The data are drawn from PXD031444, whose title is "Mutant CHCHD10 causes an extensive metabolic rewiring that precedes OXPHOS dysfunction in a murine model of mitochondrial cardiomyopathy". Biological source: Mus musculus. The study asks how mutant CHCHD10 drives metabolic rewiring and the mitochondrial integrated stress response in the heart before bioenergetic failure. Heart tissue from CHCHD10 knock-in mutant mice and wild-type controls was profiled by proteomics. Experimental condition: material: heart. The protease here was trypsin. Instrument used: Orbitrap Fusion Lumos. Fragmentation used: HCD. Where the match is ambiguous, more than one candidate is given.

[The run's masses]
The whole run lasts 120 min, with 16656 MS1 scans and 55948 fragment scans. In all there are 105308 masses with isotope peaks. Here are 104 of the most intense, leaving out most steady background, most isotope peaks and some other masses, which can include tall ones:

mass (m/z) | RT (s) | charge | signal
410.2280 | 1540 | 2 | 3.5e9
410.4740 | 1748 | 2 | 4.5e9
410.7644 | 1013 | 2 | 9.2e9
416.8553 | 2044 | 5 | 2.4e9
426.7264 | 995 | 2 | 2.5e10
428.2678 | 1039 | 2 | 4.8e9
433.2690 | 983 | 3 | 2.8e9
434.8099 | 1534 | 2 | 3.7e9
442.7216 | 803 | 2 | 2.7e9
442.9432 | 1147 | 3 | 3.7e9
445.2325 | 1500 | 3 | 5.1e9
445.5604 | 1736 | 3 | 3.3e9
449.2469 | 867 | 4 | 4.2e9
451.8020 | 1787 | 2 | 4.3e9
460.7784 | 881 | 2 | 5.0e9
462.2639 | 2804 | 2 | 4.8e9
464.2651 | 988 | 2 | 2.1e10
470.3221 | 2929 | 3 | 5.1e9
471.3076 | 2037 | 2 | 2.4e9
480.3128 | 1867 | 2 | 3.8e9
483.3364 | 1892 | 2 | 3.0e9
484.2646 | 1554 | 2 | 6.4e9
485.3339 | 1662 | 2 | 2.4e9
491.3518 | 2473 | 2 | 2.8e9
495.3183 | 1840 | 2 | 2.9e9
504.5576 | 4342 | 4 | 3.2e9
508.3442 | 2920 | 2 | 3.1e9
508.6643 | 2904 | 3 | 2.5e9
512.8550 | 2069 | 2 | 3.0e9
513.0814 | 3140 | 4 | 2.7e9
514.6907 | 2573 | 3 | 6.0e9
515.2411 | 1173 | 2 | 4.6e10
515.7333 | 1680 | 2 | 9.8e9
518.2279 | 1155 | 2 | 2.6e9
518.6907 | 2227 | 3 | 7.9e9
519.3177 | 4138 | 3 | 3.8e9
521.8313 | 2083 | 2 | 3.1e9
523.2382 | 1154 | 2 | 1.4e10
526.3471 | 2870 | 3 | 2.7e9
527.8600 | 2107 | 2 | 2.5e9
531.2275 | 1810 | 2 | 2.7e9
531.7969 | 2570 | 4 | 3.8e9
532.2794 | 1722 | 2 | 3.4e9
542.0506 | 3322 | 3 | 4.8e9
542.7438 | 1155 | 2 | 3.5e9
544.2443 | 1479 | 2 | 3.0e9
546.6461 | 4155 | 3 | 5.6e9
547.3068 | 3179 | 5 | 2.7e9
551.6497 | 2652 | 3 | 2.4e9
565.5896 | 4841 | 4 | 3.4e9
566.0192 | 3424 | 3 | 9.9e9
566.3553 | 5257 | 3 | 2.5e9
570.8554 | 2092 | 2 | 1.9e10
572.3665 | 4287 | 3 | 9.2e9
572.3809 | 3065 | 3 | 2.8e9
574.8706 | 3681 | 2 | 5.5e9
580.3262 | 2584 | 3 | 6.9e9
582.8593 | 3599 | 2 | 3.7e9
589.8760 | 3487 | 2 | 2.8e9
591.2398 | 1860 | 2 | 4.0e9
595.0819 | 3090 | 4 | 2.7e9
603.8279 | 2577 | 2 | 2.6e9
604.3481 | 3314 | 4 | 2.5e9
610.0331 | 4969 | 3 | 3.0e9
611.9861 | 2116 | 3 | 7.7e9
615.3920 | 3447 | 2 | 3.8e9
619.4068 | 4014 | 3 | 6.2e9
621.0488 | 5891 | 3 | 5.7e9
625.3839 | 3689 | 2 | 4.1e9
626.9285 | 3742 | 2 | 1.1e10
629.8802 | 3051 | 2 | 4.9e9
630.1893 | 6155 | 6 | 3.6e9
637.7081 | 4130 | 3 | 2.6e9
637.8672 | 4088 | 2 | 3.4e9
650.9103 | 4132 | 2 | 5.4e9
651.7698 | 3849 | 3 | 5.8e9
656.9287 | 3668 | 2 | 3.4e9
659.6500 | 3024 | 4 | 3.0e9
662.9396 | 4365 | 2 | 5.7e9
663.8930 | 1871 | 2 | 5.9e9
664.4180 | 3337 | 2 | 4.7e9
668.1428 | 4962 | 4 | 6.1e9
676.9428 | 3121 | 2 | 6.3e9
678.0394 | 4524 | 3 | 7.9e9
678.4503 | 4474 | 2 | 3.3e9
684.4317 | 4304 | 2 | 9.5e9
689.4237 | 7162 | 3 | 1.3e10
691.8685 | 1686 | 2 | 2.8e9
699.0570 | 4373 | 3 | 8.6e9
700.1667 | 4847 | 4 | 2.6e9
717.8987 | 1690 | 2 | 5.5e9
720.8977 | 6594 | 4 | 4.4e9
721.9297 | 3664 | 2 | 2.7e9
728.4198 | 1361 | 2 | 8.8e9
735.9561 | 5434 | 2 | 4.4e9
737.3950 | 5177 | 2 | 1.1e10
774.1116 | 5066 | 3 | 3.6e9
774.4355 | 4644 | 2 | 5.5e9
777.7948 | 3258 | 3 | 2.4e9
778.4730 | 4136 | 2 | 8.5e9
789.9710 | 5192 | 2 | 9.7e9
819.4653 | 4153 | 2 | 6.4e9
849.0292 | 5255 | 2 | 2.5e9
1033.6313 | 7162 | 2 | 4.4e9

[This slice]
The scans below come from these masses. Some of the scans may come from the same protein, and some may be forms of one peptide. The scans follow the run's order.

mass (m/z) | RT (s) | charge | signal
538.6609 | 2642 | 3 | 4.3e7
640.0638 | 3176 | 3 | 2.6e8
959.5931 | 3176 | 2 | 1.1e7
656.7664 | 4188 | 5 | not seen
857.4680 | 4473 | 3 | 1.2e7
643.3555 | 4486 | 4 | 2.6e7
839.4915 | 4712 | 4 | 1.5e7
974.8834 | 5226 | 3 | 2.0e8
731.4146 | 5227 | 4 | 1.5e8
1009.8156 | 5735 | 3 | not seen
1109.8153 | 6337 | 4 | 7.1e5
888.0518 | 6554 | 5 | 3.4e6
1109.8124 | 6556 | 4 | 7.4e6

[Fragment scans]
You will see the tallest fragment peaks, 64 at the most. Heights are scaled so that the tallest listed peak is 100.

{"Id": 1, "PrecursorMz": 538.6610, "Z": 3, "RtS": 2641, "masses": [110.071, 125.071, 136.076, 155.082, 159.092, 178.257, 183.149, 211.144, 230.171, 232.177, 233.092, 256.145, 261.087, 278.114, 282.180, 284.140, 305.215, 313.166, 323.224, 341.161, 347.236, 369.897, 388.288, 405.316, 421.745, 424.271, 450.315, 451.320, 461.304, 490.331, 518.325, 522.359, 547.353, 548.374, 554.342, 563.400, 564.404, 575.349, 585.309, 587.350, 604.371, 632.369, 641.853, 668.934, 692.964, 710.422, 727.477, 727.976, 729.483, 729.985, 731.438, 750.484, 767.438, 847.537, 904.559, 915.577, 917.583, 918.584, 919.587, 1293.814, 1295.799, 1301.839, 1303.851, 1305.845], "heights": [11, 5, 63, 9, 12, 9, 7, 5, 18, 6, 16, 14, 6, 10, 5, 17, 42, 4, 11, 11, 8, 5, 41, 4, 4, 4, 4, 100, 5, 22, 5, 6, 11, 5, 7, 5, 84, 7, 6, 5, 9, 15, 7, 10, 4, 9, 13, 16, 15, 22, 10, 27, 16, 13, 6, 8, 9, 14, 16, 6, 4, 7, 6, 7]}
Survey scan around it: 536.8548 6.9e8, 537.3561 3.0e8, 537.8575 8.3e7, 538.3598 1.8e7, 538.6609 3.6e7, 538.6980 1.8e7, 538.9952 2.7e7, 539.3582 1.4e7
Rank 1: YNK(+304.21)GPWLK(+304.21), 0.99
Source protein: NADH dehydrogenase [ubiquinone] 1 alpha subcomplex subunit 10, mitochondrial (Ndufa10, Q99LC3)
Explained peaks: imm. Y 136.08, internal-GP 155.08, imm. W 159.09, internal-PW-CO 256.15, b2-NH3 261.09, b2 278.11, internal-PW 284.14, cleaved tag 305.22, internal-GPW 341.16, y4 2+ 424.27, y1 451.32, internal-K(+304.21)G 490.33, internal-NK(+304.21) 547.35, y2 564.40, internal-NK(+304.21)G 604.37, y6 2+ 668.93, b3 710.42, y3 750.48, b4 767.44, y4 847.54, y5 904.56

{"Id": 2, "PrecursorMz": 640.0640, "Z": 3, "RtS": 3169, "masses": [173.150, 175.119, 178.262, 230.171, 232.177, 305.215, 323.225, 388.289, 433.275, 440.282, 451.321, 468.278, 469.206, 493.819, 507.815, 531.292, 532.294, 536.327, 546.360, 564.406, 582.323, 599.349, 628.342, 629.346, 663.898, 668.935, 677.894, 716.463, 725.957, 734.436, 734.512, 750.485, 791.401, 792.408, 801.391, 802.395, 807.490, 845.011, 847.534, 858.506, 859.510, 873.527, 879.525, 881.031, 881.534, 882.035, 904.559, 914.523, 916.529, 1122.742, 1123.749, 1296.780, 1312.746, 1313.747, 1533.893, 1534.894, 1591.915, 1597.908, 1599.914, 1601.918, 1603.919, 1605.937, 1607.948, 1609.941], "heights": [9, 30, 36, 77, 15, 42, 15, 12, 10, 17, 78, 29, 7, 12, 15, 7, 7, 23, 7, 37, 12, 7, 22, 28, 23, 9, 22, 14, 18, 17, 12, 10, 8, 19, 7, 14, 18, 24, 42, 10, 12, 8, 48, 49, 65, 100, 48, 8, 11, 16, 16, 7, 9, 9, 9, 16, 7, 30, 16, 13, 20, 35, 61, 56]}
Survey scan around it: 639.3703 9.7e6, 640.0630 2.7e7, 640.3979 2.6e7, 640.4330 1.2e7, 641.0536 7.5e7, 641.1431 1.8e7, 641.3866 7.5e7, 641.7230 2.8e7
Compared with scan 1, this peptide measures about 304.21 Da heavier. The peaks in common include scan 1's y1, y2, y3, y4, y5 and y6 2+. Moved by the same mass: scan 1's b2 to 582.32.
Rank 1: (+304.21)-YNK(+304.21)GPWLK(+304.21), 0.99
Source protein: NADH dehydrogenase [ubiquinone] 1 alpha subcomplex subunit 10, mitochondrial (Ndufa10, Q99LC3)
Explained peaks: cleaved tag 305.22, a1 440.28, y1 451.32, b1 468.28, b3 2+ 507.82, b4 2+ 536.33, y2 564.41, b2 582.32, y6 2+ 668.94, b6 2+ 677.89, y7 2+ 725.96, b7 2+ 734.44, y3 750.49, y4 847.53, y5 904.56

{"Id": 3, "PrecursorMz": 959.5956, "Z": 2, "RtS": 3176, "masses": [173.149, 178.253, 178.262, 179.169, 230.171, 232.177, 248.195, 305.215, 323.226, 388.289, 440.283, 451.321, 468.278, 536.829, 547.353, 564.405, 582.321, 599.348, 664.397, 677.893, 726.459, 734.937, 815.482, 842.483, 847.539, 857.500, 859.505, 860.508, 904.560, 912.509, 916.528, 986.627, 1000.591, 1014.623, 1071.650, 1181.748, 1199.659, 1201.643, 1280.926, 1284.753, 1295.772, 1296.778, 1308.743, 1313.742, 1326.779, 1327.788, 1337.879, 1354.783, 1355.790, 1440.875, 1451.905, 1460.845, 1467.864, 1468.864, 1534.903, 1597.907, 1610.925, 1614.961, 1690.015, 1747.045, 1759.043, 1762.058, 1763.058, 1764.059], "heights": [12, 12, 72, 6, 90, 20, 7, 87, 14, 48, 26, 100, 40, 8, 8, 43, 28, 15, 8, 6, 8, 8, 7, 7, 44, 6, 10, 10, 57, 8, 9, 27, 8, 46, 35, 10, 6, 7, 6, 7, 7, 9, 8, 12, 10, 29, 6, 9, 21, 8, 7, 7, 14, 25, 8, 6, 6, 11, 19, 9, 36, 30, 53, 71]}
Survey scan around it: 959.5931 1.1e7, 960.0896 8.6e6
Same neutral mass as scan 2, at another charge and at about the same time. Recurring here: that scan's b1, b2, b6 2+, y1, y2, y4 and y5.
Rank 1: (+304.21)-YNK(+304.21)GPWLK(+304.21), 0.99
Source protein: NADH dehydrogenase [ubiquinone] 1 alpha subcomplex subunit 10, mitochondrial (Ndufa10, Q99LC3)
Explained peaks: cleaved tag 305.22, a1 440.28, y1 451.32, b1 468.28, y2 564.41, b2 582.32, b6 2+ 677.89, y4 847.54, y5 904.56, a3 986.63, b3 1014.62, b4 1071.65, a6 1326.78, b6 1354.78, b7 1467.86

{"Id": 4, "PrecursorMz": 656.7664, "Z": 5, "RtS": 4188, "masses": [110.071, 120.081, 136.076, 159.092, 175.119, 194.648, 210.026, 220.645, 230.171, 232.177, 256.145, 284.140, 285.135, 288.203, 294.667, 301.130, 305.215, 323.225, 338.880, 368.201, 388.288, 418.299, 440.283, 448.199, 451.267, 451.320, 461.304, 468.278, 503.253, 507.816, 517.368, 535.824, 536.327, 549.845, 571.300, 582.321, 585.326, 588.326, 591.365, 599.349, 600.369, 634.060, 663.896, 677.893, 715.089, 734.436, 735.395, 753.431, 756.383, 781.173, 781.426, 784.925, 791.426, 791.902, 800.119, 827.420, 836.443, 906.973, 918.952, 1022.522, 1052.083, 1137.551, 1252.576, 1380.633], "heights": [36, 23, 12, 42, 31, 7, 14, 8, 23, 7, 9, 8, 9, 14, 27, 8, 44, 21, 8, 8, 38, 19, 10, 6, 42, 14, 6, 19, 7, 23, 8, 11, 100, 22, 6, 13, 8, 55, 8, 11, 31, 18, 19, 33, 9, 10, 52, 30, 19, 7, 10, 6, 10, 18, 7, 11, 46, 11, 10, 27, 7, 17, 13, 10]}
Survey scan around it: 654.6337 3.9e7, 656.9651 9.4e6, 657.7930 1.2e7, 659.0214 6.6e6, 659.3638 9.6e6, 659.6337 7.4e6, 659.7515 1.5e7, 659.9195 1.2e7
Against scan 3, the neutral mass is about 1361.62 Da heavier. The peaks in common include scan 3's b1, b2 and b6 2+.
Rank 1: (+304.21)-YNK(+304.21)GPWLK(+304.21)QDDWTFHYLR, 0.99
Source protein: NADH dehydrogenase [ubiquinone] 1 alpha subcomplex subunit 10, mitochondrial (Ndufa10, Q99LC3)
Explained peaks: imm. H 110.07, imm. F 120.08, imm. Y 136.08, imm. W 159.09, y1 175.12, internal-PW-CO 256.15, internal-PW 284.14, internal-FH 285.14, y2 288.20, y4 2+ 294.67, internal-HY 301.13, cleaved tag 305.22, y5 2+ 368.20, a1 440.28, internal-FHY 448.20, y3 451.27, b1 468.28, y7-NH3 2+ 503.25, b3 2+ 507.82, b4 2+ 536.33, y4-NH3 571.30, b2 582.32, y4 588.33, b8 3+ 634.06, b6 2+ 677.89, b10 3+ 715.09, b7 2+ 734.44, y5 735.40, b11 3+ 753.43, internal-K(+304.21)QDD 791.43, y6 836.44, y11 2+ 906.97, y7 1022.52, y8 1137.55, y9 1252.58, y10 1380.63

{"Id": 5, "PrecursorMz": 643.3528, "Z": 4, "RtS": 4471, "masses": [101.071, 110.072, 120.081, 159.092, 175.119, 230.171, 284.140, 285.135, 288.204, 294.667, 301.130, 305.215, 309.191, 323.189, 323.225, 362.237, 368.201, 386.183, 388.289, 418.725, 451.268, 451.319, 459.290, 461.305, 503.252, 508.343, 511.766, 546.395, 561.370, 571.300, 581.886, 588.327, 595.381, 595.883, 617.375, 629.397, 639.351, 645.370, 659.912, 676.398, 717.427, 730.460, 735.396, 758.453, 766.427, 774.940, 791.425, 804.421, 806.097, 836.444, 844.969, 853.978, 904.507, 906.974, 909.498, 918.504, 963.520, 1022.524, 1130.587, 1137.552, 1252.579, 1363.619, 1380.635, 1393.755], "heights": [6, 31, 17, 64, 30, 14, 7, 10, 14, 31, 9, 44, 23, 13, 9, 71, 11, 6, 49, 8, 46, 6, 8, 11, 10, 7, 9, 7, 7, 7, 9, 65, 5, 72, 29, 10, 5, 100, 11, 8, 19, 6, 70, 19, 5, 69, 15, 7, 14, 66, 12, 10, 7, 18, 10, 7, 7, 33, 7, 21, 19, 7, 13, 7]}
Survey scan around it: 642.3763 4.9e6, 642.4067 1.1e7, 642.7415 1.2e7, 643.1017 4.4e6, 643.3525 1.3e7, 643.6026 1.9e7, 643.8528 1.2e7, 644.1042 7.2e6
Compared with scan 4, this peptide measures about 709.41 Da lighter. Recurring here: scan 4's y5, y5 2+, y6, y7, y8, y9, y10 and y11 2+.
Rank 1: (+304.21)-GPWLK(+304.21)QDDWTFHYLR, 0.99
Source protein: NADH dehydrogenase [ubiquinone] 1 alpha subcomplex subunit 10, mitochondrial (Ndufa10, Q99LC3)
Explained peaks: imm. Q 101.07, imm. H 110.07, imm. F 120.08, imm. W 159.09, y1 175.12, internal-PW 284.14, internal-FH 285.14, y2 288.20, y4 2+ 294.67, internal-HY 301.13, cleaved tag 305.22, b1 362.24, y5 2+ 368.20, internal-TFH 386.18, y6 2+ 418.73, y3 451.27, b2 459.29, y7-NH3 2+ 503.25, y7 2+ 511.77, internal-LK(+304.21) 546.40, internal-K(+304.21)Q 561.37, y4-NH3 571.30, y4 588.33, b5 2+ 595.88, a3 617.38, b3 645.37, b6 2+ 659.91, internal-K(+304.21)QD 676.40, b7 2+ 717.43, a4 730.46, y5 735.40, b4 758.45, b8-NH3 2+ 766.43, b8 2+ 774.94, internal-K(+304.21)QDD 791.43, y6 836.44, y11 2+ 906.97, b10-H2O 2+ 909.50, b10 2+ 918.50, y12 2+ 963.52, y7 1022.52, y8 1137.55, y9 1252.58, y10-NH3 1363.62, y10 1380.64

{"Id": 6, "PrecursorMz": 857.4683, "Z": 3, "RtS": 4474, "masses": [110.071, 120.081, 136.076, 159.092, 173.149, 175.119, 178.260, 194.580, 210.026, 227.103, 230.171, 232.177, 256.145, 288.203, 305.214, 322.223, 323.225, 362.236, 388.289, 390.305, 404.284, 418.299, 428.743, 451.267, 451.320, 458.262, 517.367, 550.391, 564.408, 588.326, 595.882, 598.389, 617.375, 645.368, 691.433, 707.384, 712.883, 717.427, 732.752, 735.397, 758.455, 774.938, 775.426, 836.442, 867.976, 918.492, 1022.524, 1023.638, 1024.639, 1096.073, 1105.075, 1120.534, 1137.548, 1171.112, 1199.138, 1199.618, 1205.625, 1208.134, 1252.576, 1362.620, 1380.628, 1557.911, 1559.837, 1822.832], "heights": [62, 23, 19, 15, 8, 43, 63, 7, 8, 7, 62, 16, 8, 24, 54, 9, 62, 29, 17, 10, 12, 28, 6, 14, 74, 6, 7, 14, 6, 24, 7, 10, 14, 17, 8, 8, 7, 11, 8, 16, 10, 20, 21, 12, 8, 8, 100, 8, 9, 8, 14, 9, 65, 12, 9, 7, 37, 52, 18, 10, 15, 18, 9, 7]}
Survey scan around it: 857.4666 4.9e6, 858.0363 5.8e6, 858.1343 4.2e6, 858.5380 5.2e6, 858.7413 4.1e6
Same neutral mass as scan 5, in a different charge state and at about the same time. Recurring here: scan 5's y3, y4, y5, y6, y7, y8, y9 and y10.
Rank 1: (+304.21)-GPWLK(+304.21)QDDWTFHYLR, 0.99
Source protein: NADH dehydrogenase [ubiquinone] 1 alpha subcomplex subunit 10, mitochondrial (Ndufa10, Q99LC3)
Explained peaks: imm. H 110.07, imm. F 120.08, imm. Y 136.08, imm. W 159.09, y1 175.12, y2 288.20, cleaved tag 305.21, b1 362.24, y3 451.27, y4 588.33, b5 2+ 595.88, a3 617.38, b3 645.37, b7 2+ 717.43, y5 735.40, b4 758.46, b8 2+ 774.94, y6 836.44, b9 2+ 867.98, y7 1022.52, y14-H2O 2+ 1096.07, y14 2+ 1105.08, y8 1137.55, y9 1252.58, y10-H2O 1362.62, y10 1380.63

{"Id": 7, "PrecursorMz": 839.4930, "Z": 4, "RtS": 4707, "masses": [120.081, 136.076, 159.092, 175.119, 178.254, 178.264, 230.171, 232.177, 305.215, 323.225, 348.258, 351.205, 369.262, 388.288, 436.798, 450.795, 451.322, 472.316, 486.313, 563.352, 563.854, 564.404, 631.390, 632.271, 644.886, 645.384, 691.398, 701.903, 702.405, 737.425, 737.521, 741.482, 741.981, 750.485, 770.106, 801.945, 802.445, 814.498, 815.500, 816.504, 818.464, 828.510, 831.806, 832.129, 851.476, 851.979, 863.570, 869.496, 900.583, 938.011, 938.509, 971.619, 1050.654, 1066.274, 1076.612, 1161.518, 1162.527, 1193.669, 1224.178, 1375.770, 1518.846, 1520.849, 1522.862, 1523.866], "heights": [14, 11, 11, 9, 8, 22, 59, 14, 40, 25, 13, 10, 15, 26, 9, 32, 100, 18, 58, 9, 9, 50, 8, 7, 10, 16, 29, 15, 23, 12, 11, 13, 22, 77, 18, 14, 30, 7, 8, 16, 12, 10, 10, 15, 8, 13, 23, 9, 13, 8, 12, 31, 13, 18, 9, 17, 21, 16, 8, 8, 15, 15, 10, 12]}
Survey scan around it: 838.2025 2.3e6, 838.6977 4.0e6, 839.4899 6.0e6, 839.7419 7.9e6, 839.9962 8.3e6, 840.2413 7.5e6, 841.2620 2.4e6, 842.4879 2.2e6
Rank 1: (+304.21)-K(+304.21)YAPGYNAEVGDK(+304.21)WIWLK(+304.21), 0.99
Source protein: NADH dehydrogenase [ubiquinone] 1 alpha subcomplex subunit 10, mitochondrial (Ndufa10, Q99LC3)
Explained peaks: imm. Y 136.08, imm. W 159.09, cleaved tag 305.22, b1 2+ 369.26, b2 2+ 450.80, y1 451.32, b3 2+ 486.31, b5 2+ 563.35, b5 2+ 13C 563.85, y2 564.40, internal-PGYNAE 632.27, b6 2+ 644.89, b6 2+ 13C 645.38, b7 2+ 701.90, b7 2+ 13C 702.41, b8 2+ 737.43, b1 737.52, y6 2+ 741.48, y6 2+ 13C 741.98, y3 750.49, b9 2+ 801.95, b10 2+ 851.48, b10 2+ 13C 851.98, y4 863.57, b2 900.58, b3 971.62, b4-H2O 1050.65

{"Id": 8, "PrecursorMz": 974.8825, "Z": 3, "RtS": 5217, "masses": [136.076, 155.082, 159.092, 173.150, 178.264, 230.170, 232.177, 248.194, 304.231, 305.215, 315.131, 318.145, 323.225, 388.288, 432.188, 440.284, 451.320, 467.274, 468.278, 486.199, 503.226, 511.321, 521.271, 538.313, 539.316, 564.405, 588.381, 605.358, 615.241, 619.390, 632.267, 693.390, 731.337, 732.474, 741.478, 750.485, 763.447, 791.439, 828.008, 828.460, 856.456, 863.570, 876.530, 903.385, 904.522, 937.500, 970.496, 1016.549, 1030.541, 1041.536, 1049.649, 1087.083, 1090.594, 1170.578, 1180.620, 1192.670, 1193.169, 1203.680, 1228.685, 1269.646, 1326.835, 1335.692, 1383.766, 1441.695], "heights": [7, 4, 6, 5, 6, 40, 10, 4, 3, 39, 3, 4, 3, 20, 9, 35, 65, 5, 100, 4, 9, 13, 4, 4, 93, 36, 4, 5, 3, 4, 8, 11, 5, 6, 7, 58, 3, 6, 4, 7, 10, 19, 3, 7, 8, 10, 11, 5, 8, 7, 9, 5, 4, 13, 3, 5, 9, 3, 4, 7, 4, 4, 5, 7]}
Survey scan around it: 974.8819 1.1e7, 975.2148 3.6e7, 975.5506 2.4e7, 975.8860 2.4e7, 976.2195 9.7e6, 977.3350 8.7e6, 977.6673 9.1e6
Compared with scan 7, this peptide measures about 432.32 Da lighter. Recurring here: scan 7's y1, y2, y3, y4 and y6 2+. Shifted by that mass: that scan's b3 to 539.32 (b2 here).
Rank 1: (+304.21)-YAPGYNAEVGDK(+304.21)WIWLK(+304.21), 0.99
Source protein: NADH dehydrogenase [ubiquinone] 1 alpha subcomplex subunit 10, mitochondrial (Ndufa10, Q99LC3)
Explained peaks: imm. Y 136.08, internal-PG 155.08, imm. W 159.09, cleaved tag 305.22, internal-NAE 315.13, internal-PGY 318.15, internal-PGYN 432.19, a1 440.28, y1 451.32, b1 468.28, internal-PGYNA 503.23, a2 511.32, b2 539.32, y2 564.41, internal-GDK(+304.21) 605.36, internal-K(+304.21)W 619.39, internal-PGYNAE 632.27, b4 693.39, y3-H2O 732.47, y6 2+ 741.48, y3 750.49, internal-GDK(+304.21)W 791.44, a5 828.46, b5 856.46, y4 863.57, b12 2+ 937.50, b6 970.50, b13 2+ 1030.54, b7 1041.54, y5 1049.65, b14 2+ 1087.08, b8 1170.58, y15 2+ 1192.67, y15 2+ 13C 1193.17, b9 1269.65, b11 1441.70

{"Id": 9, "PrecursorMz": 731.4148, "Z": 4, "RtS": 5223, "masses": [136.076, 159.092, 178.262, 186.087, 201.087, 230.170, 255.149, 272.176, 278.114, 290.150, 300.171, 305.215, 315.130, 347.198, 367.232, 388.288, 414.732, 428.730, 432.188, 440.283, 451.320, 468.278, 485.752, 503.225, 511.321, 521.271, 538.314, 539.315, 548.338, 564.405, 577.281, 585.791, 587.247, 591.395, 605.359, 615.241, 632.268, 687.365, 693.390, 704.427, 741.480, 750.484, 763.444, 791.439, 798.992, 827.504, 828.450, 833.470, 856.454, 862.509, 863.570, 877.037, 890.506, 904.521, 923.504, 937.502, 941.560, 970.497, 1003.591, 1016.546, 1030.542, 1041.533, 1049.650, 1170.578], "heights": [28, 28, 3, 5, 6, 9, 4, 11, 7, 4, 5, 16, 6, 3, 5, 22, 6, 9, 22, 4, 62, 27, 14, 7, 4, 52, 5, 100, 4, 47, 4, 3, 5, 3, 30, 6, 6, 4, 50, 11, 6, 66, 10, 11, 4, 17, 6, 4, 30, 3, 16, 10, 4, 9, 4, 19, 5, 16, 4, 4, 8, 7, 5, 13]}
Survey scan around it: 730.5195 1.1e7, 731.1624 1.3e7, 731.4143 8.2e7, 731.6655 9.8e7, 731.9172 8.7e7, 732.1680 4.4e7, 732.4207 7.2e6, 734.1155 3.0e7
The same neutral mass as scan 8, at another charge and at about the same time. Recurring here: that scan's b12 2+, b13 2+, y1, y2, y3, y4, y5 and y6 2+.
Rank 1: (+304.21)-YAPGYNAEVGDK(+304.21)WIWLK(+304.21), 0.99
Source protein: NADH dehydrogenase [ubiquinone] 1 alpha subcomplex subunit 10, mitochondrial (Ndufa10, Q99LC3)
Explained peaks: imm. Y 136.08, imm. W 159.09, internal-NA 186.09, internal-AE 201.09, internal-WI-CO 272.18, internal-YN 278.11, internal-WI 300.17, cleaved tag 305.22, internal-NAE 315.13, y3-NH3 2+ 367.23, internal-PGYN 432.19, a1 440.28, y1 451.32, b1 468.28, internal-PGYNA 503.23, a2 511.32, b2 539.32, internal-DK(+304.21) 548.34, y2 564.41, internal-GDK(+304.21) 605.36, internal-PGYNAE 632.27, b4 693.39, internal-VGDK(+304.21) 704.43, y6 2+ 741.48, y3 750.48, internal-GDK(+304.21)W 791.44, y7 2+ 798.99, y8 2+ 827.50, b5 856.45, y4 863.57, y9 2+ 877.04, b12 2+ 937.50, y10 2+ 941.56, b6 970.50, b13 2+ 1030.54, b7 1041.53, y5 1049.65, b8 1170.58

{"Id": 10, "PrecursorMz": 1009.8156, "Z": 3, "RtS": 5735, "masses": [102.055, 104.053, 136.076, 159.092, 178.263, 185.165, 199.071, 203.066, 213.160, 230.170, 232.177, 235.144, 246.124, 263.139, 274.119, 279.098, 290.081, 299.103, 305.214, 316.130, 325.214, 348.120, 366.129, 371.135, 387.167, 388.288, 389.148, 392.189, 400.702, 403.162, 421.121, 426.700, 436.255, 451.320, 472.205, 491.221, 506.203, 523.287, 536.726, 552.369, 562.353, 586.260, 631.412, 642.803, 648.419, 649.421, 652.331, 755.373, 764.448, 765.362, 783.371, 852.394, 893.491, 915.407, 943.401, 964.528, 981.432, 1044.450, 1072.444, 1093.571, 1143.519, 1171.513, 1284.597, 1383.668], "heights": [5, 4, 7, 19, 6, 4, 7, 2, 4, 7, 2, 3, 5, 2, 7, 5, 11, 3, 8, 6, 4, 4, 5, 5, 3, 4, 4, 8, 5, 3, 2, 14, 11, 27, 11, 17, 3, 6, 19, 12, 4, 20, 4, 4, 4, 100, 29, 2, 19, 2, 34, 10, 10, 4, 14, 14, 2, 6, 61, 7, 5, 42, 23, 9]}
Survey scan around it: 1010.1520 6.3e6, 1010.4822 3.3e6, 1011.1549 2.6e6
Rank 1: (+304.21)-MSEMC(+57.02)EVLVYDSWEAEDPTK(+304.21), 0.99
Source protein: NADH dehydrogenase [ubiquinone] 1 alpha subcomplex subunit 10, mitochondrial (Ndufa10, Q99LC3)
Explained peaks: imm. E 102.06, imm. M 104.05, imm. Y 136.08, imm. W 159.09, internal-VL-CO 185.17, internal-DS 203.07, internal-VL 213.16, internal-VY-CO 235.14, internal-SW-CO 246.12, internal-VY 263.14, internal-SW 274.12, internal-YD 279.10, internal-C(+57.02)E 290.08, cleaved tag 305.21, internal-WE 316.13, y3 2+ 325.21, internal-YDS-H2O 348.12, internal-YDS 366.13, internal-WEA 387.17, internal-C(+57.02)EV 389.15, internal-SWE 403.16, internal-EMC(+57.02) 421.12, b1 436.26, y1 451.32, b2 523.29, y2 552.37, y3-H2O 631.41, y3 649.42, b3 652.33, a4 755.37, y4 764.45, b4-H2O 765.36, b4 783.37, y5 893.49, a5 915.41, b5 943.40, y6 964.53, a6 1044.45, b6 1072.44, y7 1093.57, a7 1143.52, b7 1171.51, b8 1284.60, b9 1383.67

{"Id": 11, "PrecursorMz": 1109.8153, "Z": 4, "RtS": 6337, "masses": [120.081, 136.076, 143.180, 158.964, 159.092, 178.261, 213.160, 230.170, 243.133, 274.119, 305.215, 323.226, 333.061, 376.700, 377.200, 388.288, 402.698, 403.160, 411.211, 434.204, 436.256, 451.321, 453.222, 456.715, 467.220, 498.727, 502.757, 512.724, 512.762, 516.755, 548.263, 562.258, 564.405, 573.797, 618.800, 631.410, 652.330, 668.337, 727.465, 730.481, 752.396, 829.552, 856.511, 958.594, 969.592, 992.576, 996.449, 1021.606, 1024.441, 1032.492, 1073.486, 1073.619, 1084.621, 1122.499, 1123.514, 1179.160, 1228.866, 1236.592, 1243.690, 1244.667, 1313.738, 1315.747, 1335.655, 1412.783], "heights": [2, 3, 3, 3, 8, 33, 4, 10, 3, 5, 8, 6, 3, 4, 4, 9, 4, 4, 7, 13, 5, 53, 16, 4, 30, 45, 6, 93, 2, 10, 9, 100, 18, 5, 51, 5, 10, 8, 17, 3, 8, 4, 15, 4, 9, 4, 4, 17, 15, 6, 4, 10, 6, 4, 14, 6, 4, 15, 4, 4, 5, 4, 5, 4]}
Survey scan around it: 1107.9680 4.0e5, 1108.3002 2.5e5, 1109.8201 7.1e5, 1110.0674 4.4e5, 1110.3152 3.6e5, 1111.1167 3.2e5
Compared with scan 10, this peptide measures about 1408.81 Da heavier. Recurring here: that scan's b1, b3 and y1.
Rank 1: (+304.21)-MSEM(+15.99)C(+57.02)EVLVYDSWEAEDPTK(+304.21)VVEDIEYLK(+304.21), 0.85
Source protein: NADH dehydrogenase [ubiquinone] 1 alpha subcomplex subunit 10, mitochondrial (Ndufa10, Q99LC3)
Explained peaks: imm. Y 136.08, imm. W 159.09, cleaved tag 305.22, internal-SWE 403.16, b1 436.26, y1 451.32, y2 564.41, internal-PTK(+304.21) 631.41, b3 652.33, y3 727.47, internal-PTK(+304.21)V 730.48, internal-PTK(+304.21)VV 829.55, y4 856.51, internal-PTK(+304.21)VVE 958.59, y5 969.59, y12 2+ 1021.61, b6-CH4SO 1024.44, y6 1084.62, b7-CH4SO 1123.51, y15 2+ 1179.16, b8-CH4SO 1236.59, y16 2+ 1243.69, b9-CH4SO 1335.66

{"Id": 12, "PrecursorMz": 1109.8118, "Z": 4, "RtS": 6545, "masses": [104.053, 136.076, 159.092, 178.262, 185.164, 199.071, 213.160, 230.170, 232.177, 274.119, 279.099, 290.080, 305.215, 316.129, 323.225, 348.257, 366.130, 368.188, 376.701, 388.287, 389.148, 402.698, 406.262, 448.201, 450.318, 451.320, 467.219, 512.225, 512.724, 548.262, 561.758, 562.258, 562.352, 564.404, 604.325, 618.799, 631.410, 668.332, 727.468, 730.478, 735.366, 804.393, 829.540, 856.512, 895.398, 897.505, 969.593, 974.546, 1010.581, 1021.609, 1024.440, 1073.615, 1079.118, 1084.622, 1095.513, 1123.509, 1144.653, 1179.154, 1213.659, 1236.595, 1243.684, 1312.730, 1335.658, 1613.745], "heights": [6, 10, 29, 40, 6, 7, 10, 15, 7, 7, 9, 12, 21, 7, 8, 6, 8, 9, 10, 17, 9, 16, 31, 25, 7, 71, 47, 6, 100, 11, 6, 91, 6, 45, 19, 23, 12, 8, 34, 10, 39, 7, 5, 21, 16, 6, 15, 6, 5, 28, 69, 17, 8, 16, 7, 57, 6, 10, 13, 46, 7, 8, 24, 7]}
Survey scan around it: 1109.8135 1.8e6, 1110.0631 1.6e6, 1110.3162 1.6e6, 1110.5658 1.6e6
Same precursor as scan 11, but 3 min later. A modification may sit on another residue here, which would move the fragments between the two sites. Shared peaks include that scan's y2, y3, y4, y5, y6, y12 2+, y15 2+ and y16 2+.
Rank 1: (+304.21)-M(+15.99)SEMC(+57.02)EVLVYDSWEAEDPTK(+304.21)VVEDIEYLK(+304.21), 0.80; else (+304.21)-MSEM(+15.99)C(+57.02)EVLVYDSWEAEDPTK(+304.21)VVEDIEYLK(+304.21), 0.10
Source protein: NADH dehydrogenase [ubiquinone] 1 alpha subcomplex subunit 10, mitochondrial (Ndufa10, Q99LC3)
Explained peaks (first sequence): imm. M 104.05, imm. Y 136.08, imm. W 159.09, cleaved tag 305.22, internal-YDS 366.13, internal-C(+57.02)EV 389.15, y1 451.32, y2 564.40, b3-CH4SO 604.33, internal-PTK(+304.21) 631.41, b3 668.33, y3 727.47, internal-PTK(+304.21)V 730.48, b4-CH4SO 735.37, y4 856.51, b5-CH4SO 895.40, y5 969.59, y12 2+ 1021.61, b6-CH4SO 1024.44, y13 2+ 1079.12, y6 1084.62, b7-CH4SO 1123.51, y15 2+ 1179.15, y7 1213.66, b8-CH4SO 1236.60, y16 2+ 1243.68, y8 1312.73, b9-CH4SO 1335.66, b11-CH4SO 1613.75

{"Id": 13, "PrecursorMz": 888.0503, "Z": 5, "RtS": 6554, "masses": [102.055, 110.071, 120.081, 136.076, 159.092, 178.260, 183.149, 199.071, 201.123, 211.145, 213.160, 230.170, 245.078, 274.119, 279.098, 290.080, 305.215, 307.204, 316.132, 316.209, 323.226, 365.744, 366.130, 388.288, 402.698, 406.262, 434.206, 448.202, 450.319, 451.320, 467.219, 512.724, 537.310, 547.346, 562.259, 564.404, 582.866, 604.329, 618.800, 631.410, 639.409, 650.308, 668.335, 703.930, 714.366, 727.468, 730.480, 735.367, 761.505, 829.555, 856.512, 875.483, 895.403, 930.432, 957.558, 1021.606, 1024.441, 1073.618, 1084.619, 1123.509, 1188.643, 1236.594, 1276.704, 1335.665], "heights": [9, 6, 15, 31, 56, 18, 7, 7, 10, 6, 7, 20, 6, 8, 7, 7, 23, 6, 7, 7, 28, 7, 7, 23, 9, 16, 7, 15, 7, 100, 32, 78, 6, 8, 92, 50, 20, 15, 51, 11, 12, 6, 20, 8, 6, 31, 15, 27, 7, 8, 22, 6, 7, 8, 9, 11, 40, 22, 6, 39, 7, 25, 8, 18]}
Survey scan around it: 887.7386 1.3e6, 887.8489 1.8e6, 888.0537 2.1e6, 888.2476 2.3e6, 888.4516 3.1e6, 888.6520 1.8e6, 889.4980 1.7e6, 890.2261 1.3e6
The same neutral mass as scan 11, at another charge, but 4 min later. A modification may sit on another residue here, which would move the fragments between the two sites. Recurring here: that scan's y1, y2, y3, y4, y6 and y12 2+.
Rank 1: (+304.21)-M(+15.99)SEMC(+57.02)EVLVYDSWEAEDPTK(+304.21)VVEDIEYLK(+304.21), 0.85
Source protein: NADH dehydrogenase [ubiquinone] 1 alpha subcomplex subunit 10, mitochondrial (Ndufa10, Q99LC3)
Explained peaks: imm. E 102.06, imm. Y 136.08, imm. W 159.09, cleaved tag 305.22, internal-YDS 366.13, y1 451.32, y2 564.40, b3-CH4SO 604.33, internal-PTK(+304.21) 631.41, b3-H2O 650.31, y3 727.47, internal-PTK(+304.21)V 730.48, b4-CH4SO 735.37, y4 856.51, b5-CH4SO 895.40, y12 2+ 1021.61, b6-CH4SO 1024.44, y6 1084.62, b7-CH4SO 1123.51, b8-CH4SO 1236.59, b9-CH4SO 1335.67

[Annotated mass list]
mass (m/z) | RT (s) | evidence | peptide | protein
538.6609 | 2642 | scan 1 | YNK(+304.21)GPWLK(+304.21) | Ndufa10
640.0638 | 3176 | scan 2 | (+304.21)-YNK(+304.21)GPWLK(+304.21) | Ndufa10
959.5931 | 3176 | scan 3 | (+304.21)-YNK(+304.21)GPWLK(+304.21) | Ndufa10
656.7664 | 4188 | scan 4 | (+304.21)-YNK(+304.21)GPWLK(+304.21)QDDWTFHYLR | Ndufa10
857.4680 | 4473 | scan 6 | (+304.21)-GPWLK(+304.21)QDDWTFHYLR | Ndufa10
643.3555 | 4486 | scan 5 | (+304.21)-GPWLK(+304.21)QDDWTFHYLR | Ndufa10
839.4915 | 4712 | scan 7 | (+304.21)-K(+304.21)YAPGYNAEVGDK(+304.21)WIWLK(+304.21) | Ndufa10
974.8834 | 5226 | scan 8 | (+304.21)-YAPGYNAEVGDK(+304.21)WIWLK(+304.21) | Ndufa10
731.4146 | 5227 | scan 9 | (+304.21)-YAPGYNAEVGDK(+304.21)WIWLK(+304.21) | Ndufa10
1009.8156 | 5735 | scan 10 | (+304.21)-MSEMC(+57.02)EVLVYDSWEAEDPTK(+304.21) | Ndufa10
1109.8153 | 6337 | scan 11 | (+304.21)-MSEM(+15.99)C(+57.02)EVLVYDSWEAEDPTK(+304.21)VVEDIEYLK(+304.21) | Ndufa10
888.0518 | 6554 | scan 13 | (+304.21)-M(+15.99)SEMC(+57.02)EVLVYDSWEAEDPTK(+304.21)VVEDIEYLK(+304.21) | Ndufa10
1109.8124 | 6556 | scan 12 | (+304.21)-M(+15.99)SEMC(+57.02)EVLVYDSWEAEDPTK(+304.21)VVEDIEYLK(+304.21) (site uncertain) | Ndufa10

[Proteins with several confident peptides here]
- Scans 1, 2, 3, 4, 5, 6, 7, 8, 9, 10, 11, 12 and 13: 7 peptides of NADH dehydrogenase [ubiquinone] 1 alpha subcomplex subunit 10, mitochondrial (Ndufa10, Q99LC3). These scans cover residues 249-295 and 338-355 of its 355 residues.